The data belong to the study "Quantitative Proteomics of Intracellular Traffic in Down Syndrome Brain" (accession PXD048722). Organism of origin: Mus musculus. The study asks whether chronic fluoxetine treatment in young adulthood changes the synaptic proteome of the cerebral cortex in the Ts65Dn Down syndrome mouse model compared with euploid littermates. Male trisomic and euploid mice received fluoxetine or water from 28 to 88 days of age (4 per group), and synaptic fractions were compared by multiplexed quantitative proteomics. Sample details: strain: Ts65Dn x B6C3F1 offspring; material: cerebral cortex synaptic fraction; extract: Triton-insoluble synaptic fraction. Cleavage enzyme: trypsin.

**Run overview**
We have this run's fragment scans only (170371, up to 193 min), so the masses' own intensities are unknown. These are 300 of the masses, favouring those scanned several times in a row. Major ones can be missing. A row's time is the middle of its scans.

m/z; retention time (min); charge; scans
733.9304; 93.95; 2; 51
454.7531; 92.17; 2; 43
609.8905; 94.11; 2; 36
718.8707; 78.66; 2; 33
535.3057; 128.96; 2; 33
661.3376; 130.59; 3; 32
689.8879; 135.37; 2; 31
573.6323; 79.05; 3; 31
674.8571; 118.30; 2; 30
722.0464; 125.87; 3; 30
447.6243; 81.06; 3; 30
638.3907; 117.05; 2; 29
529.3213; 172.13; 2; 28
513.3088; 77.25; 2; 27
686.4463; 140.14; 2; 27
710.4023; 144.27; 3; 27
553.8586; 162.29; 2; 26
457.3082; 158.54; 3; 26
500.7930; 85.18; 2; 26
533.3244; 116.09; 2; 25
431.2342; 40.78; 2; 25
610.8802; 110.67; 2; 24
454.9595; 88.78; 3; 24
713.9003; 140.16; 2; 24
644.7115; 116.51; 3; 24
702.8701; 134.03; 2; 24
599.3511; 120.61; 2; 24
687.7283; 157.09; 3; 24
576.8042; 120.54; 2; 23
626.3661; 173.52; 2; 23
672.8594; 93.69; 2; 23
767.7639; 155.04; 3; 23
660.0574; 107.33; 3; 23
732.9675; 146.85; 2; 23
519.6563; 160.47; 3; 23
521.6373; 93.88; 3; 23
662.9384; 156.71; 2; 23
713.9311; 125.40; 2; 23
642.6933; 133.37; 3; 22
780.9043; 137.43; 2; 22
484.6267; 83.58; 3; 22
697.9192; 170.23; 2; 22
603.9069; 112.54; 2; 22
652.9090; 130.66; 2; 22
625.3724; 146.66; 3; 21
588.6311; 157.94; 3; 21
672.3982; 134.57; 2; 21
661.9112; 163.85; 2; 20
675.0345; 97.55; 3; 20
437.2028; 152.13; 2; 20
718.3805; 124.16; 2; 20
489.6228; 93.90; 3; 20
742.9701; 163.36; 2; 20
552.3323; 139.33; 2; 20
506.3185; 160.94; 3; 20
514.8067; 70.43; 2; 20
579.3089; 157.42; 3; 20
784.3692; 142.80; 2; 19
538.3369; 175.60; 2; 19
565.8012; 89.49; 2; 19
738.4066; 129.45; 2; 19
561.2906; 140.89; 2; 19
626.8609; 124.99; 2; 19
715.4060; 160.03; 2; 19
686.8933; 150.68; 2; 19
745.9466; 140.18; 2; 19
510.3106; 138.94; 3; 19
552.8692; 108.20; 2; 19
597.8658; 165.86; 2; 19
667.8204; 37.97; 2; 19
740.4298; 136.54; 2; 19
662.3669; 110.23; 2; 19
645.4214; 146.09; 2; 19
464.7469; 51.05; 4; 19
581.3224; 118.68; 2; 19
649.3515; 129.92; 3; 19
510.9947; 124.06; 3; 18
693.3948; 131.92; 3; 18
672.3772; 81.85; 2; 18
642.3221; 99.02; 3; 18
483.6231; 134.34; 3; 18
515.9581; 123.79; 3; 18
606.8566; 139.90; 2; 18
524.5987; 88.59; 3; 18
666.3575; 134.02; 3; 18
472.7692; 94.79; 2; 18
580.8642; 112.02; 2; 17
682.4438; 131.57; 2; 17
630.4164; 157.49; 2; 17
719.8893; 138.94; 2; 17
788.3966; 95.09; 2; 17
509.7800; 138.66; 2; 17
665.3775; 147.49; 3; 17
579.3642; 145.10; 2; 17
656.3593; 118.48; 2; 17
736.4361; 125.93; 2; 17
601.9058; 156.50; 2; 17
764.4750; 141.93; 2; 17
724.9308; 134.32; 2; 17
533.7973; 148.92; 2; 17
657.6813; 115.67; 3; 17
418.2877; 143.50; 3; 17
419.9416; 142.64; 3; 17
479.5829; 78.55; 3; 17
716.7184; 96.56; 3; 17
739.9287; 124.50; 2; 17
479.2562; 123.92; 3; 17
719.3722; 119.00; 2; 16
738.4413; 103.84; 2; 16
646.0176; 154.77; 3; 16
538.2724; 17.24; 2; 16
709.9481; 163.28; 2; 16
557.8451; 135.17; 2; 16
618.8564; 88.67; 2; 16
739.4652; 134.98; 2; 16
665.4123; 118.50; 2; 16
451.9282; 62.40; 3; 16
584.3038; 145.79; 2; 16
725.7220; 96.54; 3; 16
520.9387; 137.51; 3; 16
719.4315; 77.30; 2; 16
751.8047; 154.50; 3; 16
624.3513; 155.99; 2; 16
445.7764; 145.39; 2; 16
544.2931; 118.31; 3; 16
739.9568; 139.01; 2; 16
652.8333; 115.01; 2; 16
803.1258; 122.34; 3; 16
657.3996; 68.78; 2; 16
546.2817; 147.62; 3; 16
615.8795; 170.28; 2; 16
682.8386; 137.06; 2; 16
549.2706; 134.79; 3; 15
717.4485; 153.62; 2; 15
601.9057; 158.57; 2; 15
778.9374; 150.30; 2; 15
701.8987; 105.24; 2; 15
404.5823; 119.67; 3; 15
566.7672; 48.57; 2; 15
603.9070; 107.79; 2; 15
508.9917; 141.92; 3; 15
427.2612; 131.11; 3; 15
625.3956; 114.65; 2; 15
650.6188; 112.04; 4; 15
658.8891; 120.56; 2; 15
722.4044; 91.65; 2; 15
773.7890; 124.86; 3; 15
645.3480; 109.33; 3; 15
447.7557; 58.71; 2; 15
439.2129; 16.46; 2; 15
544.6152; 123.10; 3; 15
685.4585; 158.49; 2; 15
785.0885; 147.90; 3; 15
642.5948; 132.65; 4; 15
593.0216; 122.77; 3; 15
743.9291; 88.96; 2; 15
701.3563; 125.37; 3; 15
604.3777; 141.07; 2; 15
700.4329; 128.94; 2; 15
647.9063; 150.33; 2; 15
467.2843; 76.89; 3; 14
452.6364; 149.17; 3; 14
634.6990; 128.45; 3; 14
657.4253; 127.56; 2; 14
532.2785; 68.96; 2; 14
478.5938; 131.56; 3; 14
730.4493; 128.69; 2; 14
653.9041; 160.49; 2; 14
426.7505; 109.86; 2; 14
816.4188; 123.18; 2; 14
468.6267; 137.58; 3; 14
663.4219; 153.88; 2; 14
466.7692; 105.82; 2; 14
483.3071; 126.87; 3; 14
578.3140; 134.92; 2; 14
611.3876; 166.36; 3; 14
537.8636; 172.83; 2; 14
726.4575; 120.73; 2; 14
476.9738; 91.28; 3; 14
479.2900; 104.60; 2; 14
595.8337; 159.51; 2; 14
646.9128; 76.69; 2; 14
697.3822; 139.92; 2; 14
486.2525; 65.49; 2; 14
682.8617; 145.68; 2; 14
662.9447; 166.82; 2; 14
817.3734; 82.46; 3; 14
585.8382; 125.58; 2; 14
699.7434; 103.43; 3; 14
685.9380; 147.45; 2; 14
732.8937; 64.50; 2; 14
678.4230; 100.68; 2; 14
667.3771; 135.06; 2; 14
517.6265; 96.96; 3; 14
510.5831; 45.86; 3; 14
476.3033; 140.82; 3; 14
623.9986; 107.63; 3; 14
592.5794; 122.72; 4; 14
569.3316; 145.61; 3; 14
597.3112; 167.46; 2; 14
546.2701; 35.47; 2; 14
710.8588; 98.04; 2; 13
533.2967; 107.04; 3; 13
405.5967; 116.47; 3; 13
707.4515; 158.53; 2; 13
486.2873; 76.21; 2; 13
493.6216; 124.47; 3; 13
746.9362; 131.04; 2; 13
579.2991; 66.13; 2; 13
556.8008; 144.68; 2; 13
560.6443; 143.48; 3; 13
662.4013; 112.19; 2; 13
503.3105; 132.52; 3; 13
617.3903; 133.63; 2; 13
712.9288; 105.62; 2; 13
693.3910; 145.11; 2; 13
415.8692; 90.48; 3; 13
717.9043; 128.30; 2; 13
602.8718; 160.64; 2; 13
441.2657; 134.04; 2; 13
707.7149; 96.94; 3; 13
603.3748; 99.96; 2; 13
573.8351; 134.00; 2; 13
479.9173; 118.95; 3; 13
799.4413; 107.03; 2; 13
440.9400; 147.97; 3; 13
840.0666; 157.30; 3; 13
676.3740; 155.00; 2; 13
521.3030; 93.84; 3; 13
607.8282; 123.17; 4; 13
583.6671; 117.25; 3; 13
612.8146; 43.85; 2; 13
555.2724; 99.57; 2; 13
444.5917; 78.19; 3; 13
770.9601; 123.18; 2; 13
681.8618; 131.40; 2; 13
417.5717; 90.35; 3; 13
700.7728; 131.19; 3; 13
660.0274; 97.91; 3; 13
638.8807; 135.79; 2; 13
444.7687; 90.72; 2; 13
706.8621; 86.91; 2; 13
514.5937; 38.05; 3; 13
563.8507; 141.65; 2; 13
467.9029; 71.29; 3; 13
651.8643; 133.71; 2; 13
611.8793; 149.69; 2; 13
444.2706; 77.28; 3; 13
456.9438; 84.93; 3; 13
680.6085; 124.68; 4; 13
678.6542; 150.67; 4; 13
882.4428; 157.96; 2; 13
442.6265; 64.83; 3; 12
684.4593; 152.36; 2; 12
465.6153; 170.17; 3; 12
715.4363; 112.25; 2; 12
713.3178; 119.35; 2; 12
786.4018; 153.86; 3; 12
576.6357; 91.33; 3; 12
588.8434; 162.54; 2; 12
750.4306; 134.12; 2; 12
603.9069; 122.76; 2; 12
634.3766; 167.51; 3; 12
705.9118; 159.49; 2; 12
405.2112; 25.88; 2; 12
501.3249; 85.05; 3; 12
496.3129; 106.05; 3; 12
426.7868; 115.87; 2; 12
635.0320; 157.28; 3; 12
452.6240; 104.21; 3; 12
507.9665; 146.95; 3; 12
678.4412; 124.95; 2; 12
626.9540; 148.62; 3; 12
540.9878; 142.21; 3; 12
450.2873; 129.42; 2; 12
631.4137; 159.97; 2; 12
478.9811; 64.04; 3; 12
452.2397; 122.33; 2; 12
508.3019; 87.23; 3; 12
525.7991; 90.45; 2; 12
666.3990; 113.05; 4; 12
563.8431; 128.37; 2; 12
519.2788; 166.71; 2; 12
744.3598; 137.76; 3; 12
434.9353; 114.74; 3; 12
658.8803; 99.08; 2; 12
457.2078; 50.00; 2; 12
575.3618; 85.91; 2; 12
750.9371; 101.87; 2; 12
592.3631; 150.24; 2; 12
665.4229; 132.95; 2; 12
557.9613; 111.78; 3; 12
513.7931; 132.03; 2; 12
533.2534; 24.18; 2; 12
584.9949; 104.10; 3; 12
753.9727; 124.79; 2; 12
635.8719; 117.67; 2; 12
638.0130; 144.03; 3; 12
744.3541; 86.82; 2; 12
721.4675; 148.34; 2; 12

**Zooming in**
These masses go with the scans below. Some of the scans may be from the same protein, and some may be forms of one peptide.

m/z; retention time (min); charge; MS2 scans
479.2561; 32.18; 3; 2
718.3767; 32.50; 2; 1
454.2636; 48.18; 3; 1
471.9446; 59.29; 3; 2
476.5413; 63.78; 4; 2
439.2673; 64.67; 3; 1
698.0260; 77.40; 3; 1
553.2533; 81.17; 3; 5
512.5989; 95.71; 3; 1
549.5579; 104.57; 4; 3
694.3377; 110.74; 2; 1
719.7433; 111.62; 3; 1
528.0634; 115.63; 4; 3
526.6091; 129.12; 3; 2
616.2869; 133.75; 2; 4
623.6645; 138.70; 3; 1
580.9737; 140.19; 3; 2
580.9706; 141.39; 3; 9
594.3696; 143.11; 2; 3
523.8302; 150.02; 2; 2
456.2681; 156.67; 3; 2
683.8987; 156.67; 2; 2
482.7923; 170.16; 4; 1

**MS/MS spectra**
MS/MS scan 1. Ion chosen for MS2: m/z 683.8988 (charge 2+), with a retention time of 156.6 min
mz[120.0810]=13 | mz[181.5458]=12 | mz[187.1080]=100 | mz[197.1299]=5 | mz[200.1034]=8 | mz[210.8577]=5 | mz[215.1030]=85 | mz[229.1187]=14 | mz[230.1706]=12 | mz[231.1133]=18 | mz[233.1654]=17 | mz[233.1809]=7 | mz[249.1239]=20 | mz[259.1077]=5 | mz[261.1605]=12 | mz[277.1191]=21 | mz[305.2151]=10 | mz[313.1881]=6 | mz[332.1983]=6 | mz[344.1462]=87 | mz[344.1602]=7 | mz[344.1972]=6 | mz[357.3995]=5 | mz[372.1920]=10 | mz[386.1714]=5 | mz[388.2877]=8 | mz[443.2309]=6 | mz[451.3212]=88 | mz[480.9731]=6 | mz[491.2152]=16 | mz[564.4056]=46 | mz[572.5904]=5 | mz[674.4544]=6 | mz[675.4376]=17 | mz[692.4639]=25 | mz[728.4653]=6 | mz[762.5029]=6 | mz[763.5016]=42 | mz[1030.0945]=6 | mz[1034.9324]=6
Assignments: imm(F) 120.0810, a2 187.1080, internal AQ 200.1034, b2 215.1030, internal VE 229.1187, internal FL-CO 233.1654, internal EF-CO 249.1239, internal EF-H2O 259.1077, internal FL 261.1605, internal EF 277.1191, whole tag 305.2151, internal LAQ 313.1881, internal FLA 332.1983, b3 344.1462, y1 451.3212, b4 491.2152, y2 564.4056, y3-H2O 674.4544, y3-NH3 675.4376, y3 692.4639, y4 763.5016
Candidate sequences:
  DVEFLAQLK(+304.21) - 99%
Source protein: Phosphatidylinositol 5-phosphate 4-kinase type-2 beta (Pip4k2b, Q80XI4) (or a close relative)

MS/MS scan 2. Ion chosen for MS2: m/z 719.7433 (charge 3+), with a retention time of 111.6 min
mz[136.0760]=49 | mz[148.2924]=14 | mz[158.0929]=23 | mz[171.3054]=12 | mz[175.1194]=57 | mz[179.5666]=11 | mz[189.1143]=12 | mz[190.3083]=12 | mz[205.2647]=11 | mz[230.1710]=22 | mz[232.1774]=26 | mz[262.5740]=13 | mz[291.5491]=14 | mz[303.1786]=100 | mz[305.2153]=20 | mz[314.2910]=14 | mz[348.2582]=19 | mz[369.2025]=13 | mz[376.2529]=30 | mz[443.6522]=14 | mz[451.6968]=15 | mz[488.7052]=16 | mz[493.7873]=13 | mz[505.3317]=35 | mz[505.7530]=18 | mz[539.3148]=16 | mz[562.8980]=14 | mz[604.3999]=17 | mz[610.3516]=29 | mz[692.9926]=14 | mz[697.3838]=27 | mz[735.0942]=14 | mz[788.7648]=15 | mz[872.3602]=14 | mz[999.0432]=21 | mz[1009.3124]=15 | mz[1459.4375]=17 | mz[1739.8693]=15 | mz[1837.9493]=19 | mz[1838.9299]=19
Assignments: imm(Y) 136.0760, y1-NH3 158.0929, y1 175.1194, y3 303.1786, whole tag 305.2153, a1 348.2582, b1 376.2529, b2 539.3148, b3 610.3516, b4 697.3838
Candidate sequences:
  (+304.21)-AYASPAK(+304.21)LESIDGAR - 90%
Source protein: Glutamine amidotransferase-like class 1 domain-containing protein 1 (Gatd1, Q8BFQ8)

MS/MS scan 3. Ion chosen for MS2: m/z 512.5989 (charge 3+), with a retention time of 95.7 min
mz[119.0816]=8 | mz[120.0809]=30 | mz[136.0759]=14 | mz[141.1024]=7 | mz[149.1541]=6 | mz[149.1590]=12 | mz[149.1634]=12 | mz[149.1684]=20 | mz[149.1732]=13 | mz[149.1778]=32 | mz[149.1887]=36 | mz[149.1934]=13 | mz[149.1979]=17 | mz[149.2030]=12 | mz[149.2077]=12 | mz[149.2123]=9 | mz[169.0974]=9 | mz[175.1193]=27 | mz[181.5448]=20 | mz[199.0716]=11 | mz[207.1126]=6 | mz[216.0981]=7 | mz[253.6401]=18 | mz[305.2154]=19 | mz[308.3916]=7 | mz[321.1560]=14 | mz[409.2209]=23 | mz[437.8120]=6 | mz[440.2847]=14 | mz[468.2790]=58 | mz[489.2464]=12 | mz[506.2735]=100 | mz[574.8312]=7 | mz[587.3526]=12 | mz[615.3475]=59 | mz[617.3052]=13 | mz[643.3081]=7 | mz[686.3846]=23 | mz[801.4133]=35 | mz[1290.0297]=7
Assignments: imm(F) 120.0809, imm(Y) 136.0759, internal PA-CO 141.1024, internal PA 169.0974, y1 175.1193, y4++ 253.6401, whole tag 305.2154, y2-NH3 321.1560, y3 409.2209, a1 440.2847, b1 468.2790, y4-NH3 489.2464, y4 506.2735, a2 587.3526, b2 615.3475, y5-NH3 617.3052, b3 686.3846, b4 801.4133
Candidate sequences:
  (+304.21)-YFADTQPAYR - 99%
Source protein: Volume-regulated anion channel subunit LRRC8A (Lrrc8a, Q80WG5)

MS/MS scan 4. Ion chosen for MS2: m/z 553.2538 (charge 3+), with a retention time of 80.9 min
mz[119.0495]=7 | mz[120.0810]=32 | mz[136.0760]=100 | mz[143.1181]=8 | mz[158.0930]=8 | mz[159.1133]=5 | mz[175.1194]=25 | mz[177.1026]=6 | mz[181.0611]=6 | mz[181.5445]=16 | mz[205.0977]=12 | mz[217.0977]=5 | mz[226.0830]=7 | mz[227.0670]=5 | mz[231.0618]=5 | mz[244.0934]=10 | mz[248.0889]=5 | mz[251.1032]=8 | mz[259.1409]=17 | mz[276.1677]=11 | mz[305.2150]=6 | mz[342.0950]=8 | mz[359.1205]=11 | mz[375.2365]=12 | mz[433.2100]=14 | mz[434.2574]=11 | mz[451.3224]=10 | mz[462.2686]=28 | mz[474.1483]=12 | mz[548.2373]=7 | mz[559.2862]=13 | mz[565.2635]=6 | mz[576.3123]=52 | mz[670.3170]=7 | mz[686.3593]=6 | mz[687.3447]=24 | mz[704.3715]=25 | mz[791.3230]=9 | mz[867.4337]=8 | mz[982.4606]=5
Assignments: imm(F) 120.0810, imm(Y) 136.0760, y1-NH3 158.0930, y1 175.1194, a2 177.1026, b2 205.0977, internal DD 231.0618, internal DQ 244.0934, y2-NH3 259.1409, y2 276.1677, internal DDQ 359.1205, y3 375.2365, b4 433.2100, y4 462.2686, internal DDQD 474.1483, b5 548.2373, y5-NH3 559.2862, y5 576.3123, y6-H2O 686.3593, y6-NH3 687.3447, y6 704.3715, b7 791.3230, y7 867.4337, y8 982.4606
Candidate sequences:
  FGIDDQDYQNSVTR - 99%
Source protein: Phosphatidylinositol 5-phosphate 4-kinase type-2 beta (Pip4k2b, Q80XI4)

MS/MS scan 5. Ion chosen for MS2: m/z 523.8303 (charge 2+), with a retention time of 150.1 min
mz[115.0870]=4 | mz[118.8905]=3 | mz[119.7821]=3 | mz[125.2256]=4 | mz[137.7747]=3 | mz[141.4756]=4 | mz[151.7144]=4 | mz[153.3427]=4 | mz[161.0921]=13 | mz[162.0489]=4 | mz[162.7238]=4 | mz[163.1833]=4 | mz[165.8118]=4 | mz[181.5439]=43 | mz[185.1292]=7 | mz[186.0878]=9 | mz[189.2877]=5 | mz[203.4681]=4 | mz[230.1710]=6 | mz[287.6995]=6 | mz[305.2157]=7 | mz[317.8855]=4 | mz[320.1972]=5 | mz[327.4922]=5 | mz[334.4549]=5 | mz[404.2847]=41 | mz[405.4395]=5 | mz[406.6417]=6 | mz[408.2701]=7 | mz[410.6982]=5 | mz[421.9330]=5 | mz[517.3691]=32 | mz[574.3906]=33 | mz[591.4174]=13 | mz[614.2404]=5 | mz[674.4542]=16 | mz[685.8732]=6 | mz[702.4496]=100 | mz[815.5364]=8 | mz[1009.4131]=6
Assignments: y2 161.0921, internal LA 185.1292, internal GQ 186.0878, whole tag 305.2157, b1 404.2847, b2 517.3691, b3 574.3906, a4 674.4542, b4 702.4496, b5 815.5364
Candidate sequences:
  (+304.21)-VLGQLAAA - 99%
Source protein: Breast cancer anti-estrogen resistance protein 1 (Bcar1, Q61140)

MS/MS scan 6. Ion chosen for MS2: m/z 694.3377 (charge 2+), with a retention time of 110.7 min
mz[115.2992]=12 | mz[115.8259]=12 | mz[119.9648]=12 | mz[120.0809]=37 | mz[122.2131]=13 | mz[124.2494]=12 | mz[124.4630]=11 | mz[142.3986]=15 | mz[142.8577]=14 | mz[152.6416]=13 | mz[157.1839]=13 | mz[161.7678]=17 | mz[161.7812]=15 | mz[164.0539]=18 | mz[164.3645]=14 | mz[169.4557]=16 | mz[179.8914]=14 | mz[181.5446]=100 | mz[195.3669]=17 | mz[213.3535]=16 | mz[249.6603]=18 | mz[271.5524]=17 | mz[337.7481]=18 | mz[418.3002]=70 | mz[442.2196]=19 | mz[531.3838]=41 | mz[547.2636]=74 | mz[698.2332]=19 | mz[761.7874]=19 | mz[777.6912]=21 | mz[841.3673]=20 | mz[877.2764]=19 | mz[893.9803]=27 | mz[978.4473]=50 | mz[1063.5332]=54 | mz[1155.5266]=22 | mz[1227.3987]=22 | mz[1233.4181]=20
Assignments: imm(F) 120.0809, b4 547.2636, b6 841.3673, b8-CH4SO 978.4473, b9 1155.5266
Candidate sequences:
  RFNEFM(+15.99)SNILT - 45%
Source protein: Phosphatidylinositol 5-phosphate 4-kinase type-2 beta (Pip4k2b, Q80XI4), if the peptide is right

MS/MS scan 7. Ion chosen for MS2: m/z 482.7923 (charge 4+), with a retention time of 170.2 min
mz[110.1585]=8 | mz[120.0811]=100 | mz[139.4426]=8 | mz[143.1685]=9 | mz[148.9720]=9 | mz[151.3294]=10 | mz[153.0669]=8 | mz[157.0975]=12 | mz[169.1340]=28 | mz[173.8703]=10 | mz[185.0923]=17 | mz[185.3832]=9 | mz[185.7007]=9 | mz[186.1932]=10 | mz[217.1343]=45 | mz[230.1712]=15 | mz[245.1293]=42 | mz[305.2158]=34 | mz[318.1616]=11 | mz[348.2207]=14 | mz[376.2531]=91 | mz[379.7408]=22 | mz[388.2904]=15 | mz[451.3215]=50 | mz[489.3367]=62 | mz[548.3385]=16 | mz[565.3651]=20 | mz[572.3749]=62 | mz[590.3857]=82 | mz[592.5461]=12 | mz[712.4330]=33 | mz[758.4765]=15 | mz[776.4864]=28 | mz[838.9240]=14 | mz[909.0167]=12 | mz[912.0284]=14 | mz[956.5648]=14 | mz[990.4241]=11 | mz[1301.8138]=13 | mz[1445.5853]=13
Assignments: imm(F) 120.0811, internal SP-CO 157.0975, internal SP 185.0923, internal PF-CO 217.1343, internal PF 245.1293, whole tag 305.2158, b1 376.2531, y1 451.3215, b2 489.3367, y2-NH3 548.3385, y2 565.3651, b3-H2O 572.3749, b3 590.3857, y3 712.4330, b5-H2O 758.4765, b5 776.4864, y5 956.5648
Candidate sequences:
  (+304.21)-AITVSPVPFFNK(+304.21) - 99%
Source protein: Auxilin (Dnajc6, Q80TZ3)

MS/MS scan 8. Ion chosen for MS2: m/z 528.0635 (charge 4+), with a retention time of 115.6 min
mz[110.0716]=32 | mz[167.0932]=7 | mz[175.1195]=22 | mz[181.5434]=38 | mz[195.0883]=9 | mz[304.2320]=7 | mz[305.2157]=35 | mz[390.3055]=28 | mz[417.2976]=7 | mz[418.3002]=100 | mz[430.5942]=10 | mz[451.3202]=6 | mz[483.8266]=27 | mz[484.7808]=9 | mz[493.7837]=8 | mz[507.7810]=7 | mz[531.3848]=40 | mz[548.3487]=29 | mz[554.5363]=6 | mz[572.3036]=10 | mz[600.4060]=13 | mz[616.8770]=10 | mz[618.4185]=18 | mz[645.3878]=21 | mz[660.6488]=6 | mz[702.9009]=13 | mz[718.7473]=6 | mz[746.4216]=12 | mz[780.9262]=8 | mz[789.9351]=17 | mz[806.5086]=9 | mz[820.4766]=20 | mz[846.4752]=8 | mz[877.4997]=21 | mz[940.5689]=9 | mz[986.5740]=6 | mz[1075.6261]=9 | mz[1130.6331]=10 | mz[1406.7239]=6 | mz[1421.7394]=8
Assignments: imm(H) 110.0716, internal GH-CO 167.0932, y1 175.1195, internal GH 195.0883, whole tag 305.2157, a1 390.3055, b1 418.3002, y8+++ 430.5942, y5++ 483.8266, b7++ 507.7810, b2 531.3848, y6++ 548.3487, b8++ 572.3036, b3-H2O 600.4060, y7++ 616.8770, b3 618.4185, y8++ 645.3878, y9++ 702.9009, y10++ 746.4216, y11-H2O++ 780.9262, y11++ 789.9351, b5 820.4766, y12++ 846.4752, b6 877.4997
Candidate sequences:
  (+304.21)-LISSDGHEFIVK(+304.21)R - 99%
Source protein: Elongin-C (Eloc, P83940)

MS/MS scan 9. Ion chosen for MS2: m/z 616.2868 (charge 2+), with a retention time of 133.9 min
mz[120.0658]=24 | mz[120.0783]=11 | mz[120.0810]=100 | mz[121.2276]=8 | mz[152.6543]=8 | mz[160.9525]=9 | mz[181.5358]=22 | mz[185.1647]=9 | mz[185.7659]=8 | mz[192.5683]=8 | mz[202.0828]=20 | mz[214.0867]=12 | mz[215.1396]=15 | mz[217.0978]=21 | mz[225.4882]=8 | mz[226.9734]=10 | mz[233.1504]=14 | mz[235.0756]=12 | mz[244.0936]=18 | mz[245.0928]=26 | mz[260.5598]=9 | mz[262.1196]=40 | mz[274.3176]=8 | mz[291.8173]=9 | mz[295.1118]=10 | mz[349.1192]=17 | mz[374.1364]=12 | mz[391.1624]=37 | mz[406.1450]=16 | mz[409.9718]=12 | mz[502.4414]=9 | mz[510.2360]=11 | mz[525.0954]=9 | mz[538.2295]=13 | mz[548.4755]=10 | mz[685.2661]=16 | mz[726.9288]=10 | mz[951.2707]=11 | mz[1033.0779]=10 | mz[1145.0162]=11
Assignments: y1 120.0658, imm(F) 120.0810, internal SN 202.0828, y2-H2O 215.1396, y2 233.1504, internal M(+15.99)S 235.0756, internal NE 244.0936, b2-NH3 245.0928, b2 262.1196, internal FM(+15.99) 295.1118, internal M(+15.99)SN 349.1192, b3-NH3 374.1364, b3 391.1624, a4 510.2360, b4 538.2295, b5 685.2661
Candidate sequences:
  FNEFM(+15.99)SNILT - 99%
Source protein: Phosphatidylinositol 5-phosphate 4-kinase type-2 beta (Pip4k2b, Q80XI4)

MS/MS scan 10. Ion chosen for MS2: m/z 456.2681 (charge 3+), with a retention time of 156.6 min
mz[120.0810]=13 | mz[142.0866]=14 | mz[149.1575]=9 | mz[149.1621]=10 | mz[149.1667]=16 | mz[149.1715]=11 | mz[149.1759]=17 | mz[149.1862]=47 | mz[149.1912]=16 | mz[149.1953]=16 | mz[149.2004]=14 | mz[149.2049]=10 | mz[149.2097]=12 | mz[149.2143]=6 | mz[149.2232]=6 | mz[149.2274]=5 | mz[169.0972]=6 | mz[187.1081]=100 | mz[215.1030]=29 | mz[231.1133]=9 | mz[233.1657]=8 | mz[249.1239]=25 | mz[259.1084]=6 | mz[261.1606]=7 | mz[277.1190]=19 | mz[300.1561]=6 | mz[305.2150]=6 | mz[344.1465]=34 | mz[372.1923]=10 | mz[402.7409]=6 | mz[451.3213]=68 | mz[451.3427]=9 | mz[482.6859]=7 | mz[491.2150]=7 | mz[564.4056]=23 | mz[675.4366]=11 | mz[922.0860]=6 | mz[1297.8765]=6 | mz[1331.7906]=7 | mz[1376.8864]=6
Same neutral mass as scan 1, in a different charge state and at about the same time. Shared peaks include scan 1's b2, b3, b4, y1 and y2.
Assignments: imm(F) 120.0810, a2 187.1081, b2 215.1030, internal FL-CO 233.1657, internal EF-CO 249.1239, internal EF-H2O 259.1084, internal FL 261.1606, internal EF 277.1190, whole tag 305.2150, b3 344.1465, y1 451.3213, b4 491.2150, y2 564.4056, y3-NH3 675.4366
Candidate sequences:
  DVEFLAQLK(+304.21) - 99%
Source protein: Phosphatidylinositol 5-phosphate 4-kinase type-2 beta (Pip4k2b, Q80XI4) (or a close relative)

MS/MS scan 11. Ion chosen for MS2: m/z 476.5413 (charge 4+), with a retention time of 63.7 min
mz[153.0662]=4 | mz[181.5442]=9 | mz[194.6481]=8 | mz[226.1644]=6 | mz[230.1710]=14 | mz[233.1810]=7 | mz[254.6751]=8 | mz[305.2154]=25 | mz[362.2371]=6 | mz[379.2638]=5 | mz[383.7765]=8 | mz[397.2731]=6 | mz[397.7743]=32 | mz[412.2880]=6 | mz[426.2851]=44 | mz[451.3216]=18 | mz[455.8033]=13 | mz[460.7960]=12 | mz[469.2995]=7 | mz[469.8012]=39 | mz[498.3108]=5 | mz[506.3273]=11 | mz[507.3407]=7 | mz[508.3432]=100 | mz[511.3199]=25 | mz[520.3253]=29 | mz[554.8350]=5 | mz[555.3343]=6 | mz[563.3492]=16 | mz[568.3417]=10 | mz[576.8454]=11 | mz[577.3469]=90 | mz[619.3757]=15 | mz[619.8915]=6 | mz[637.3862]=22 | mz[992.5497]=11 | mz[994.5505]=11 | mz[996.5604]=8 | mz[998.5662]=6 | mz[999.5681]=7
Assignments: y1++ 226.1644, y2++ 254.6751, whole tag 305.2154, b1 362.2371, b2++ 397.7743, b3++ 426.2851, y1 451.3216, b4-H2O++ 460.7960, b4++ 469.8012, y2 508.3432, b5-H2O++ 511.3199, b5++ 520.3253, b6-H2O++ 568.3417, b6++ 577.3469, y3-H2O 619.3757, y3 637.3862
Candidate sequences:
  (+304.21)-GK(+304.21)GSTNLEGK(+304.21) - 99%
Source protein: Auxilin (Dnajc6, Q80TZ3)

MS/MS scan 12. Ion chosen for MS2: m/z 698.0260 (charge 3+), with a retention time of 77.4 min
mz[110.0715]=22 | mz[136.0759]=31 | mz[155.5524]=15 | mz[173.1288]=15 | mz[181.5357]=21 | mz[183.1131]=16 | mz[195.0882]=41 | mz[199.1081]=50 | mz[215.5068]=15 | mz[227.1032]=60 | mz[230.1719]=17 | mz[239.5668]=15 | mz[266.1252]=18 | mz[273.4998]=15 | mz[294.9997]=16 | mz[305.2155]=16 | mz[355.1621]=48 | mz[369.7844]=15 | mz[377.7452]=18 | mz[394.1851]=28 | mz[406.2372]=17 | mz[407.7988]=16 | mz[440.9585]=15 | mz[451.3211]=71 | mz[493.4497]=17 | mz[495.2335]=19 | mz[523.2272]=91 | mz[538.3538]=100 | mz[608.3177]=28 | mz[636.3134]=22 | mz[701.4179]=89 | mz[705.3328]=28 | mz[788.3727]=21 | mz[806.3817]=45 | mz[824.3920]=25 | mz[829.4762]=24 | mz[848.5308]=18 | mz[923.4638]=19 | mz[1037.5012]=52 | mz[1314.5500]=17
Assignments: imm(H) 110.0715, imm(Y) 136.0759, b2 195.0882, internal PE-CO 199.1081, internal PE 227.1032, b3 266.1252, whole tag 305.2155, internal PEQ 355.1621, b5 394.1851, y4-H2O++ 406.2372, y1 451.3211, a6 495.2335, b6 523.2272, y2 538.3538, a7 608.3177, b7 636.3134, y3 701.4179, b8-H2O 705.3328, b9-H2O 806.3817, b9 824.3920, y4 829.4762, b10 923.4638, b11 1037.5012
Candidate sequences:
  HGAGAEISTVNPEQYSK(+304.21) - 99%
Source protein: Phosphatidylinositol 5-phosphate 4-kinase type-2 beta (Pip4k2b, Q80XI4) (or a close relative)

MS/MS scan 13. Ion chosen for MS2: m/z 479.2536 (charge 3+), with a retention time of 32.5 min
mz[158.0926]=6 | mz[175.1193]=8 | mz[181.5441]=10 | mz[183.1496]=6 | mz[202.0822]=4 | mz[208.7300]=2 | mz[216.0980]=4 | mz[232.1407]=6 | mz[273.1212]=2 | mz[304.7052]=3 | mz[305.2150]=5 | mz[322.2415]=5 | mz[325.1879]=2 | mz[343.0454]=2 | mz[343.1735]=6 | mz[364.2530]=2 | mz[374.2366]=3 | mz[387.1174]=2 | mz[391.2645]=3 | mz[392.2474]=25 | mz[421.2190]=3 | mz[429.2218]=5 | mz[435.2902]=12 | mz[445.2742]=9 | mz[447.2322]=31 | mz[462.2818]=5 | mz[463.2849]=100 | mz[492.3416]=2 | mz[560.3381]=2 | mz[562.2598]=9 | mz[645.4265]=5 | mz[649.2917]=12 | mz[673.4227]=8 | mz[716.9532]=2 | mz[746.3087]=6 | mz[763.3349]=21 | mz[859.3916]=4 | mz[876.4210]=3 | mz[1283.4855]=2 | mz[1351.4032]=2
Assignments: y1-NH3 158.0926, y1 175.1193, internal NS 202.0822, internal SQ 216.0980, y2 232.1407, y5-NH3++ 273.1212, whole tag 305.2150, internal PIN 325.1879, y3-NH3 343.1735, a1 364.2530, b1 392.2474, y4-H2O 429.2218, a2 435.2902, b2-H2O 445.2742, y4 447.2322, b2 463.2849, b3 560.3381, y5 562.2598, a4 645.4265, y6 649.2917, b4 673.4227, y7-NH3 746.3087, y7 763.3349, y8-NH3 859.3916, y8 876.4210
Candidate sequences:
  (+304.21)-SAPINSDSQGR - 99%
Source protein: Phosphatidylinositol 5-phosphate 4-kinase type-2 beta (Pip4k2b, Q80XI4)

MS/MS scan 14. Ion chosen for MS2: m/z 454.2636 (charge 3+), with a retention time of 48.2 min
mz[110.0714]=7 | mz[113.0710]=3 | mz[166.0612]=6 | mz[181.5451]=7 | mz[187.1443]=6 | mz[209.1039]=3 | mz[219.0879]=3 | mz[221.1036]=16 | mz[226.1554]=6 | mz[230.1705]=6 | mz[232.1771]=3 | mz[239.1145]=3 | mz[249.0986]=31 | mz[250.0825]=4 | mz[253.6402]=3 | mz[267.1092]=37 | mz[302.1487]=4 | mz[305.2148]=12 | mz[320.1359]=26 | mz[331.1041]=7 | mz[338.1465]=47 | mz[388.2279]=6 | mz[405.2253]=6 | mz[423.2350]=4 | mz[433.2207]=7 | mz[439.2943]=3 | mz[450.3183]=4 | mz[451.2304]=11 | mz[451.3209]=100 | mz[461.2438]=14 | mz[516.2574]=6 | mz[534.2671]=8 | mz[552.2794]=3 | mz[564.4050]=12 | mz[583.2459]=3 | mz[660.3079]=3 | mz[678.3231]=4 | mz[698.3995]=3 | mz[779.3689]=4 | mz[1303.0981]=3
Assignments: imm(H) 110.0714, internal HA 209.1039, a2 239.1145, b2-H2O 249.0986, b2 267.1092, whole tag 305.2148, b3-H2O 320.1359, b3 338.1465, a4 423.2350, b4-H2O 433.2207, b4 451.2304, y1 451.3209, b5-H2O 534.2671, b5 552.2794, y2 564.4050, b7-H2O 678.3231, b8-H2O 779.3689
Candidate sequences:
  EHALTSGTIK(+304.21) - 99%
Source protein: Elongin-C (Eloc, P83940)

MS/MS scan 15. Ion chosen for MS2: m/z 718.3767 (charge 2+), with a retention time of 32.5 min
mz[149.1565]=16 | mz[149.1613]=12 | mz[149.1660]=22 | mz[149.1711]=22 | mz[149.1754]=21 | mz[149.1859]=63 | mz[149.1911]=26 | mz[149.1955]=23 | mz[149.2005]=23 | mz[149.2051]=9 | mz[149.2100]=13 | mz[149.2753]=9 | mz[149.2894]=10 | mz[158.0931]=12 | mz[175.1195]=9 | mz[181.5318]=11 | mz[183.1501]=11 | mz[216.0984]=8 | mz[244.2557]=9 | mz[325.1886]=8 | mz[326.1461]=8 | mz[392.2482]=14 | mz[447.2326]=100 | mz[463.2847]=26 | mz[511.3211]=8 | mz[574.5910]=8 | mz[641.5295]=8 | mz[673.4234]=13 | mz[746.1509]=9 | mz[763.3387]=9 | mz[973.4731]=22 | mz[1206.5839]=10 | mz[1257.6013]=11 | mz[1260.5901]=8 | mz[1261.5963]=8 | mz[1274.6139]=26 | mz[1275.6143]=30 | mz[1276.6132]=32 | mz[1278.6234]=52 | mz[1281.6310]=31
Same neutral mass as scan 13, at another charge and at about the same time. Recurring here: scan 13's b1, b2, b4, y1, y4 and y7.
Assignments: y1-NH3 158.0931, y1 175.1195, internal PIN 325.1886, b1 392.2482, y4 447.2326, b2 463.2847, b4 673.4234, y7 763.3387, y9 973.4731
Candidate sequences:
  (+304.21)-SAPINSDSQGR - 99%
Source protein: Phosphatidylinositol 5-phosphate 4-kinase type-2 beta (Pip4k2b, Q80XI4)

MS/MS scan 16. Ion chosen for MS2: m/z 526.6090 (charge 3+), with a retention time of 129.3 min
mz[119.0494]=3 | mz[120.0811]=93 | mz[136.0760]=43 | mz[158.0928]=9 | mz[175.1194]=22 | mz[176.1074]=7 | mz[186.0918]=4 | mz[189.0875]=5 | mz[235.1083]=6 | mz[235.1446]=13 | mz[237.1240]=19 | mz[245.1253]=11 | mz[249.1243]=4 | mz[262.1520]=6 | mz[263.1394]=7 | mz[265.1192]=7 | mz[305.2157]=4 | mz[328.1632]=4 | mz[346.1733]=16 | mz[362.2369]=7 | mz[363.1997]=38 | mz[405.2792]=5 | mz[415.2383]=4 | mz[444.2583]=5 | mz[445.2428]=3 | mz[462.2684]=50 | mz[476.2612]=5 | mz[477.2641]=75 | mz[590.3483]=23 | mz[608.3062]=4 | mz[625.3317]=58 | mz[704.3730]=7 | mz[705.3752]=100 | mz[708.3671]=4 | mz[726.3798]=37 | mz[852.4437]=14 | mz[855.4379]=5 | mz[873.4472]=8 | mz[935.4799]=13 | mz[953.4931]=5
Assignments: imm(F) 120.0811, imm(Y) 136.0760, y1-NH3 158.0928, y1 175.1194, internal TS 189.0875, internal YV-CO 235.1446, internal TY-CO 237.1240, y2-NH3 245.1253, internal FT 249.1243, y2 262.1520, internal YV 263.1394, internal TY 265.1192, whole tag 305.2157, y3-NH3 346.1733, b1 362.2369, y3 363.1997, y4-H2O 444.2583, y4-NH3 445.2428, y4 462.2684, b2 477.2641, b3 590.3483, y5-NH3 608.3062, y5 625.3317, b4 705.3752, y6-H2O 708.3671, y6 726.3798, b5 852.4437, y7-H2O 855.4379, y7 873.4472, b6-H2O 935.4799, b6 953.4931
Candidate sequences:
  (+304.21)-GDLDFTYVTSR - 99%
Source protein: Auxilin (Dnajc6, Q80TZ3)

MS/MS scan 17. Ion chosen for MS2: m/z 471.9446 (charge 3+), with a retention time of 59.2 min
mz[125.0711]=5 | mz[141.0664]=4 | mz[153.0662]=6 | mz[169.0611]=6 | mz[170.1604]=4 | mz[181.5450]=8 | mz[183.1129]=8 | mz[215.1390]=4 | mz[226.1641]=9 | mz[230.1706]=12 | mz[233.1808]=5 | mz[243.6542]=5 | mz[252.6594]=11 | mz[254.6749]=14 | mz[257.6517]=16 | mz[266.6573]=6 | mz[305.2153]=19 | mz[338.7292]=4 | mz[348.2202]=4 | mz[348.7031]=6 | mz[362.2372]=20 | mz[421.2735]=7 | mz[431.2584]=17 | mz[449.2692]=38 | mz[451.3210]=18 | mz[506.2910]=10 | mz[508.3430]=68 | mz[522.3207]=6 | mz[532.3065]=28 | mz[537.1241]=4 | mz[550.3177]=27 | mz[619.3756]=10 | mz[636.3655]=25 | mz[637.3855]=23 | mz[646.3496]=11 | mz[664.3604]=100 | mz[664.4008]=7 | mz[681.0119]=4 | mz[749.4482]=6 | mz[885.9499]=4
Relative to scan 11, this peptide measures about 489.32 Da lighter. Recurring here: that scan's b1, y1, y1++, y2, y2++ and y3.
Assignments: y1++ 226.1641, y2++ 254.6749, whole tag 305.2153, b1 362.2372, a2 421.2735, b2-H2O 431.2584, b2 449.2692, y1 451.3210, y2 508.3430, a3 522.3207, b3-H2O 532.3065, b3 550.3177, y3-H2O 619.3756, a4 636.3655, y3 637.3855, b4-H2O 646.3496, b4 664.3604
Candidate sequences:
  (+304.21)-GSTNLEGK(+304.21) - 99%
Source protein: Auxilin (Dnajc6, Q80TZ3)

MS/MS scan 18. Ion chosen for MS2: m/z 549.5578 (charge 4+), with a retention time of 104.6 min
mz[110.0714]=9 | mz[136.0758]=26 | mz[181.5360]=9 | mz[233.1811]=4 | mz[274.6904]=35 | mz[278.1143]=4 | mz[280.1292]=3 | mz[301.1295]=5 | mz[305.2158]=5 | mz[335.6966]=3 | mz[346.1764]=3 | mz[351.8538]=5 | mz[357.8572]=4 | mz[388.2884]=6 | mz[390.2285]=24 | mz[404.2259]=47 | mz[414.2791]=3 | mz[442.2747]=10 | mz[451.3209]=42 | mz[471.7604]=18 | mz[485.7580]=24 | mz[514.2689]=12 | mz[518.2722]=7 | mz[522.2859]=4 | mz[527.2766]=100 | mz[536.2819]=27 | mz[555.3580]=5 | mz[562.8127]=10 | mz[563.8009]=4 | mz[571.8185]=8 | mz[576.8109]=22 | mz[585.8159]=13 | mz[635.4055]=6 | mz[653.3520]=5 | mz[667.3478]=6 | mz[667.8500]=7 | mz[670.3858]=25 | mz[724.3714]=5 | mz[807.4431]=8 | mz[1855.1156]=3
Assignments: imm(H) 110.0714, imm(Y) 136.0758, y2++ 274.6904, internal YN 278.1143, internal HY 301.1295, whole tag 305.2158, b3++ 335.6966, b6+++ 357.8572, b4++ 404.2259, a1 414.2791, b1 442.2747, y1 451.3209, b5++ 485.7580, b6-H2O++ 527.2766, b6++ 536.2819, b2 555.3580, b7-H2O++ 576.8109, b7++ 585.8159, y3 635.4055, b8++ 667.3478, b8++ M+1 667.8500, b3 670.3858, b9++ 724.3714, b4 807.4431
Candidate sequences:
  (+304.21)-HLDHYTVYNLSPK(+304.21) - 99%
Source protein: Auxilin (Dnajc6, Q80TZ3)

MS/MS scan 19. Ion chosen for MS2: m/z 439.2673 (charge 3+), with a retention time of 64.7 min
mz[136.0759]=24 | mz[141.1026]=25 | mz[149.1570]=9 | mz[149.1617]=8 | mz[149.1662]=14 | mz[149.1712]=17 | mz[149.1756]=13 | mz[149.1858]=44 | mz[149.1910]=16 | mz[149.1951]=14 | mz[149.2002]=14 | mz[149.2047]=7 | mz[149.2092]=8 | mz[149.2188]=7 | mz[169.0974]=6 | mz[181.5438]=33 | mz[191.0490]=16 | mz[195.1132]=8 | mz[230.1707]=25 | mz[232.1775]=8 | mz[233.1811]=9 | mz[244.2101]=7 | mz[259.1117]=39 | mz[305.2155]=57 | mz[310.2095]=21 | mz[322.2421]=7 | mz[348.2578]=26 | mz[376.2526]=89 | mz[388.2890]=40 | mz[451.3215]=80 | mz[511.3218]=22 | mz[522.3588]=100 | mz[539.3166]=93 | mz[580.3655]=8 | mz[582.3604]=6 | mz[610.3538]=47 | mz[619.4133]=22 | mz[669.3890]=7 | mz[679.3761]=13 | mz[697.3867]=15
Relative to scan 2, this peptide measures about 841.43 Da lighter. Recurring here: that scan's b1, b2, b3 and b4.
Assignments: imm(Y) 136.0759, internal PA-CO 141.1026, internal PA 169.0974, whole tag 305.2155, y3++ 310.2095, a1 348.2578, b1 376.2526, y1 451.3215, a2 511.3218, y2 522.3588, b2 539.3166, a3 582.3604, b3 610.3538, y3 619.4133, a4 669.3890, b4-H2O 679.3761, b4 697.3867
Candidate sequences:
  (+304.21)-AYASPAK(+304.21) - 99%
Source protein: Glutamine amidotransferase-like class 1 domain-containing protein 1 (Gatd1, Q8BFQ8)

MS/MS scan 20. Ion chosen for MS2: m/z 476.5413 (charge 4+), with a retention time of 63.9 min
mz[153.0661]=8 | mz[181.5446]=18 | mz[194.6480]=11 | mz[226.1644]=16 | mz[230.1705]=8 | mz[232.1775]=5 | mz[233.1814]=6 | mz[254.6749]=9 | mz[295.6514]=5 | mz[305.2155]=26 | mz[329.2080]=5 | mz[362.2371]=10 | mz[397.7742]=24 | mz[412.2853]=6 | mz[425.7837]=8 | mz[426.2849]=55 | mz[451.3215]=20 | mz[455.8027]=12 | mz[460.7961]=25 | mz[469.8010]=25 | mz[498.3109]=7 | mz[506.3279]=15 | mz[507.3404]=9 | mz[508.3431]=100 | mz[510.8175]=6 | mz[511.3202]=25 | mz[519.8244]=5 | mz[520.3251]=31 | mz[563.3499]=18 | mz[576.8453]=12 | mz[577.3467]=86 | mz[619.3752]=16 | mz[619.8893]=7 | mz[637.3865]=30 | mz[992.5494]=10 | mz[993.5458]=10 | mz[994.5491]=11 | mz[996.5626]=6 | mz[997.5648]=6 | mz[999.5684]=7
Same precursor as scan 11 and at about the same time. The peaks in common include that scan's b4++, b5++, b6++, y1, y1++, y2, y2++ and y3.
Assignments: y1++ 226.1644, y2++ 254.6749, whole tag 305.2155, b1 362.2371, b2++ 397.7742, b3++ 426.2849, y1 451.3215, b4-H2O++ 460.7961, b4++ 469.8010, y2 508.3431, b5-H2O++ 511.3202, b5++ 520.3251, b6++ 577.3467, y3-H2O 619.3752, y3 637.3865
Candidate sequences:
  (+304.21)-GK(+304.21)GSTNLEGK(+304.21) - 99%
Source protein: Auxilin (Dnajc6, Q80TZ3)

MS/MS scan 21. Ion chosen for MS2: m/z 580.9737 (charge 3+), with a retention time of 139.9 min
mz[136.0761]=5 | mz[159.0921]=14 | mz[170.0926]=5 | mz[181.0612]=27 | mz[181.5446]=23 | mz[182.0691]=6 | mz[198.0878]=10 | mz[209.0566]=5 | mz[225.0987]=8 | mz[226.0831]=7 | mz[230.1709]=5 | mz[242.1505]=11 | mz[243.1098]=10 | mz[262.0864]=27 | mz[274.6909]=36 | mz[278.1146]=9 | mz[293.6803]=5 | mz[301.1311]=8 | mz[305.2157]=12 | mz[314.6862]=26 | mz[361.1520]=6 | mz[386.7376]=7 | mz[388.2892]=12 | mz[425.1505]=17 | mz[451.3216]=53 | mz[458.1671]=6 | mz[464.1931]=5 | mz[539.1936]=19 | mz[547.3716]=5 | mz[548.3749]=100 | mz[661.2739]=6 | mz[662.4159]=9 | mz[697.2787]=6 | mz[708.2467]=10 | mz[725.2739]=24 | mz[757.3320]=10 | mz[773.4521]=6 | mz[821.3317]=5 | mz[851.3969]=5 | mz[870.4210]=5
Assignments: imm(Y) 136.0761, imm(W) 159.0921, b2-CH4SO 198.0878, internal LQ 242.1505, internal QN 243.1098, b2 262.0864, y2++ 274.6909, internal YN 278.1146, internal NW 301.1311, whole tag 305.2157, b3-CH4SO 361.1520, b3 425.1505, y1 451.3216, internal YNW 464.1931, b4 539.1936, y2 548.3749, b5-CH4SO 661.2739, y3 662.4159, a5 697.2787, b5-NH3 708.2467, b5 725.2739, y4-NH3 773.4521, b6-NH3 821.3317
Candidate sequences:
  NM(+15.99)YNWLLQNPK(+304.21) - 99%
Source protein: Auxilin (Dnajc6, Q80TZ3)

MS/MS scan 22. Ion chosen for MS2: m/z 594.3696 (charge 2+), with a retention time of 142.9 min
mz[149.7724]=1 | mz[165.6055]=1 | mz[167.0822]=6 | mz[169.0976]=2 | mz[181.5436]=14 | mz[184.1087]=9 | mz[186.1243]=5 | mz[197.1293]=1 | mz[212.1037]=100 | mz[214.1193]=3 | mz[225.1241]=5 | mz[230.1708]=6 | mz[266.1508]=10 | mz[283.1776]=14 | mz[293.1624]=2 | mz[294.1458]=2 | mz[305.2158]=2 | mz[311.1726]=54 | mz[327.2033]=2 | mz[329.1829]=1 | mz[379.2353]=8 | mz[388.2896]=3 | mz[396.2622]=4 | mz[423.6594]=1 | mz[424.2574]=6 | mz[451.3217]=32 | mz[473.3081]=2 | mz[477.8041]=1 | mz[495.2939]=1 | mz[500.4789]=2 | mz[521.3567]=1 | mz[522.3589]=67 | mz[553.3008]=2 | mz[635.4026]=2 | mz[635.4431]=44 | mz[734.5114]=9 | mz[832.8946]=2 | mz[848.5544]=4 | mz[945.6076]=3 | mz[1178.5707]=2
Assignments: b2-H2O 225.1241, whole tag 305.2158, internal VPN 311.1726, internal NVL 327.2033, internal PNVL 424.2574, y1 451.3217, y6++ 473.3081, internal PNVLA 495.2939, y2 522.3589, b5 553.3008, y3 635.4431, y4 734.5114, y5 848.5544, y6 945.6076
Candidate sequences:
  (+42.01)-TVPNVLAK(+304.21) - 99%
Source protein: Breast cancer anti-estrogen resistance protein 1 (Bcar1, Q61140)

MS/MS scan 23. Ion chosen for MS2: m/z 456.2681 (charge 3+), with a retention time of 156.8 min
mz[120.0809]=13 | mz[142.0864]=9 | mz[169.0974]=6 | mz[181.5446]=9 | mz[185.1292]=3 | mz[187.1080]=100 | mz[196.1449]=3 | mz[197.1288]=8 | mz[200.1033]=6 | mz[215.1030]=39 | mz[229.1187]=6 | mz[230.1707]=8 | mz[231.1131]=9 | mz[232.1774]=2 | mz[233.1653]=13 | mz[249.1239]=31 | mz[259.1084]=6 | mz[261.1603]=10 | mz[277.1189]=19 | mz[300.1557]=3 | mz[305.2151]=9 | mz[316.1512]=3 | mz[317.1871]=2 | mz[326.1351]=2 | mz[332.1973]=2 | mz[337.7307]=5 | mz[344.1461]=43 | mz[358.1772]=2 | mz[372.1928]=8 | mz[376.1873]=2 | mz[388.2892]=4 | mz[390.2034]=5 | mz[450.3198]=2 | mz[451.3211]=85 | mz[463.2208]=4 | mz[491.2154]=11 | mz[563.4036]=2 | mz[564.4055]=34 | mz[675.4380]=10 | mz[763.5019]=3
Same precursor as scan 10 and at about the same time. Recurring here: that scan's b2, b3, b4, y1 and y2.
Assignments: imm(F) 120.0809, internal LA 185.1292, a2 187.1080, internal AQ 200.1033, b2 215.1030, internal VE 229.1187, internal FL-CO 233.1653, internal EF-CO 249.1239, internal EF-H2O 259.1084, internal FL 261.1603, internal EF 277.1189, whole tag 305.2151, a3 316.1512, b3-H2O 326.1351, internal FLA 332.1973, b3 344.1461, internal VEF-H2O 358.1772, internal EFL-H2O 372.1928, internal VEF 376.1873, internal EFL 390.2034, y1 451.3211, a4 463.2208, b4 491.2154, y2 564.4055, y3-NH3 675.4380, y4 763.5019
Candidate sequences:
  DVEFLAQLK(+304.21) - 99%
Source protein: Phosphatidylinositol 5-phosphate 4-kinase type-2 beta (Pip4k2b, Q80XI4) (or a close relative)

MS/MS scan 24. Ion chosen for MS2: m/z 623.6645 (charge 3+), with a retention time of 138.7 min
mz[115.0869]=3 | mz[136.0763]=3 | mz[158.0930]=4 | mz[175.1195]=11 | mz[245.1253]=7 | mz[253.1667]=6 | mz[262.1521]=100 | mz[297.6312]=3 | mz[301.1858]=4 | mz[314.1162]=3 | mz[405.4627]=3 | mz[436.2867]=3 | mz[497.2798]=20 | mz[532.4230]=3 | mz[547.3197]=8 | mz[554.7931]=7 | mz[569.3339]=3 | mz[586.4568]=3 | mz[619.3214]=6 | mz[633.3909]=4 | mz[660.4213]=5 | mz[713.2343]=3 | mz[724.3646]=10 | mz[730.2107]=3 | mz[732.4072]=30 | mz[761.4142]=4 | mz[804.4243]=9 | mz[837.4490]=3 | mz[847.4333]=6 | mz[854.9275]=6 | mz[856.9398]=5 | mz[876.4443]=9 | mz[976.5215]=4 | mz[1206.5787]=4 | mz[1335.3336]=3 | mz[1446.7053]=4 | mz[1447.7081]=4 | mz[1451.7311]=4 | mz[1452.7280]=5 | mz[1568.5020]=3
Assignments: y1-NH3 158.0930, y1 175.1195, y2-NH3 245.1253, y2 262.1521, y8++ 497.2798, b2 547.3197, y9++ 554.7931, y5-H2O 619.3214, y6 724.3646, b4 761.4142, b11++ 804.4243, b5 876.4443, y8-NH3 976.5215, y10-NH3 1206.5787
Candidate sequences:
  (+304.21)-NQVDDIRSFLDSR - 99%
Source protein: Auxilin (Dnajc6, Q80TZ3)

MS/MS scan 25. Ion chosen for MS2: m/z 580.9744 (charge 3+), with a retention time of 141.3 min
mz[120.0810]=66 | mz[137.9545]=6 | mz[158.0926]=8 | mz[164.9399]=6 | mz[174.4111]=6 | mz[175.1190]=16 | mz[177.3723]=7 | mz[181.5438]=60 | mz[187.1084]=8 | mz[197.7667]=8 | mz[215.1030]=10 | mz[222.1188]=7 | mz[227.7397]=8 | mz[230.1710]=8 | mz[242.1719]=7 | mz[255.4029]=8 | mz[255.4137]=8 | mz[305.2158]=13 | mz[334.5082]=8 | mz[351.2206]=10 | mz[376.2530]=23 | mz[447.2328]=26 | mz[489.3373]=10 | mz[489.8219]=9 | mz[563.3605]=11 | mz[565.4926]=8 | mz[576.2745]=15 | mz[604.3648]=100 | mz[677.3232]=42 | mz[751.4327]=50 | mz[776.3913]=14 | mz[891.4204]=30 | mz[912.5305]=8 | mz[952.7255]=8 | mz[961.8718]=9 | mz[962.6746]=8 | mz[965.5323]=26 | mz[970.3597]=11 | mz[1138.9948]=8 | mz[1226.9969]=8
Assignments: imm(F) 120.0810, y1-NH3 158.0926, y1 175.1190, internal VD-CO 187.1084, internal VD 215.1030, whole tag 305.2158, b1 376.2530, y4 447.2328, b2 489.3373, y5 576.2745, b3 604.3648, y6 677.3232, b4 751.4327, y7 776.3913, y8 891.4204, b6 965.5323
Candidate sequences:
  (+304.21)-AIDFVDVTESNAR - 99%
Source protein: Glutamine amidotransferase-like class 1 domain-containing protein 1 (Gatd1, Q8BFQ8)

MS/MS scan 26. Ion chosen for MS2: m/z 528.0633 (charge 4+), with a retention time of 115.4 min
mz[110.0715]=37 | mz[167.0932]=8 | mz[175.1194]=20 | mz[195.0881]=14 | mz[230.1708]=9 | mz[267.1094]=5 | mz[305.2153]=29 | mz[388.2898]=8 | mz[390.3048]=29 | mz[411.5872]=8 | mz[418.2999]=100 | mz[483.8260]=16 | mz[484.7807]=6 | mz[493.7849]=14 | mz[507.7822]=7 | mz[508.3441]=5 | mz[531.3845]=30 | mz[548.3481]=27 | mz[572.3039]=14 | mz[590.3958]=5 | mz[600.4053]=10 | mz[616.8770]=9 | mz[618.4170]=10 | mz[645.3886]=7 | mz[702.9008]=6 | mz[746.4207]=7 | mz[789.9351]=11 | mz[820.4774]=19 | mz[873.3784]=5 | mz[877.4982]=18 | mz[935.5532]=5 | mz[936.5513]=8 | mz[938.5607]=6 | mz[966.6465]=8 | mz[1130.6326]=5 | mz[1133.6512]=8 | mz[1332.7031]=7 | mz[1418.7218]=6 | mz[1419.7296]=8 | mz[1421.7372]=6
The same precursor as scan 8 and at about the same time. The peaks in common include scan 8's y1, y5++, y6++, y7++, y8++, y9++, y10++ and y11++.
Assignments: imm(H) 110.0715, internal GH-CO 167.0932, y1 175.1194, internal GH 195.0881, internal HE 267.1094, whole tag 305.2153, a1 390.3048, y7+++ 411.5872, b1 418.2999, y5++ 483.8260, b7++ 507.7822, b2 531.3845, y6++ 548.3481, b8++ 572.3039, y2-NH3 590.3958, b3-H2O 600.4053, y7++ 616.8770, b3 618.4170, y8++ 645.3886, y9++ 702.9008, y10++ 746.4207, y11++ 789.9351, b5 820.4774, b6 877.4982, y5 966.6465
Candidate sequences:
  (+304.21)-LISSDGHEFIVK(+304.21)R - 99%
Source protein: Elongin-C (Eloc, P83940)

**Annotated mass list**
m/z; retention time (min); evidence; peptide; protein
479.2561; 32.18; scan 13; (+304.21)-SAPINSDSQGR; Pip4k2b
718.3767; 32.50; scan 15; (+304.21)-SAPINSDSQGR; Pip4k2b
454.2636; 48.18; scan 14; EHALTSGTIK(+304.21); Eloc
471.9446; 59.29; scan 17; (+304.21)-GSTNLEGK(+304.21); Dnajc6
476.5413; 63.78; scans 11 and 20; (+304.21)-GK(+304.21)GSTNLEGK(+304.21); Dnajc6
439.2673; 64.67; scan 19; (+304.21)-AYASPAK(+304.21); Gatd1
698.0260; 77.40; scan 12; HGAGAEISTVNPEQYSK(+304.21); Pip4k2b (or a close relative)
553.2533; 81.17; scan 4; FGIDDQDYQNSVTR; Pip4k2b
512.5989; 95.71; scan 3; (+304.21)-YFADTQPAYR; Lrrc8a
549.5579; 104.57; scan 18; (+304.21)-HLDHYTVYNLSPK(+304.21); Dnajc6
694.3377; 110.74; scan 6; RFNEFM(+15.99)SNILT (only a guess); Pip4k2b, if the peptide is right
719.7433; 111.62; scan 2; (+304.21)-AYASPAK(+304.21)LESIDGAR; Gatd1
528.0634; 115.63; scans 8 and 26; (+304.21)-LISSDGHEFIVK(+304.21)R; Eloc
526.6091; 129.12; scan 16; (+304.21)-GDLDFTYVTSR; Dnajc6
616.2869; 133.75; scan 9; FNEFM(+15.99)SNILT; Pip4k2b
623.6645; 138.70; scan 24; (+304.21)-NQVDDIRSFLDSR; Dnajc6
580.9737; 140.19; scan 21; NM(+15.99)YNWLLQNPK(+304.21); Dnajc6
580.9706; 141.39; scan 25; (+304.21)-AIDFVDVTESNAR; Gatd1
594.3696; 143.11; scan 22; (+42.01)-TVPNVLAK(+304.21); Bcar1
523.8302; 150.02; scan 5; (+304.21)-VLGQLAAA; Bcar1
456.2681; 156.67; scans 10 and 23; DVEFLAQLK(+304.21); Pip4k2b (or a close relative)
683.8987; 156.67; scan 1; DVEFLAQLK(+304.21); Pip4k2b (or a close relative)
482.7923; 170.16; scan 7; (+304.21)-AITVSPVPFFNK(+304.21); Dnajc6

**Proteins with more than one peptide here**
- Scans 1, 4, 9, 10, 12, 13, 15 and 23: 5 peptides of Phosphatidylinositol 5-phosphate 4-kinase type-2 beta (Pip4k2b, Q80XI4). These scans cover residues 110-134, 267-275, 389-405 and 407-416 of its 416 residues. 2 of the peptides could also come from a close relative. Scan 6 may belong here too.
- Scans 2, 19 and 25: 3 peptides of Glutamine amidotransferase-like class 1 domain-containing protein 1 (Gatd1, Q8BFQ8). These scans cover residues 50-62 and 71-85 of its 220 residues.
- Scans 5 and 22: 2 peptides of Breast cancer anti-estrogen resistance protein 1 (Bcar1, Q61140). These scans cover residues 2-9 and 867-874 of its 874 residues.
- Scans 7, 11, 16, 17, 18, 20, 21 and 24: 7 peptides of Auxilin (Dnajc6, Q80TZ3). These scans cover residues 87-97, 114-139, 172-182, 260-271 and 792-801 of its 938 residues.
- Scans 8, 14 and 26: 2 peptides of Elongin-C (Eloc, P83940). These scans cover residues 21-43 of its 112 residues.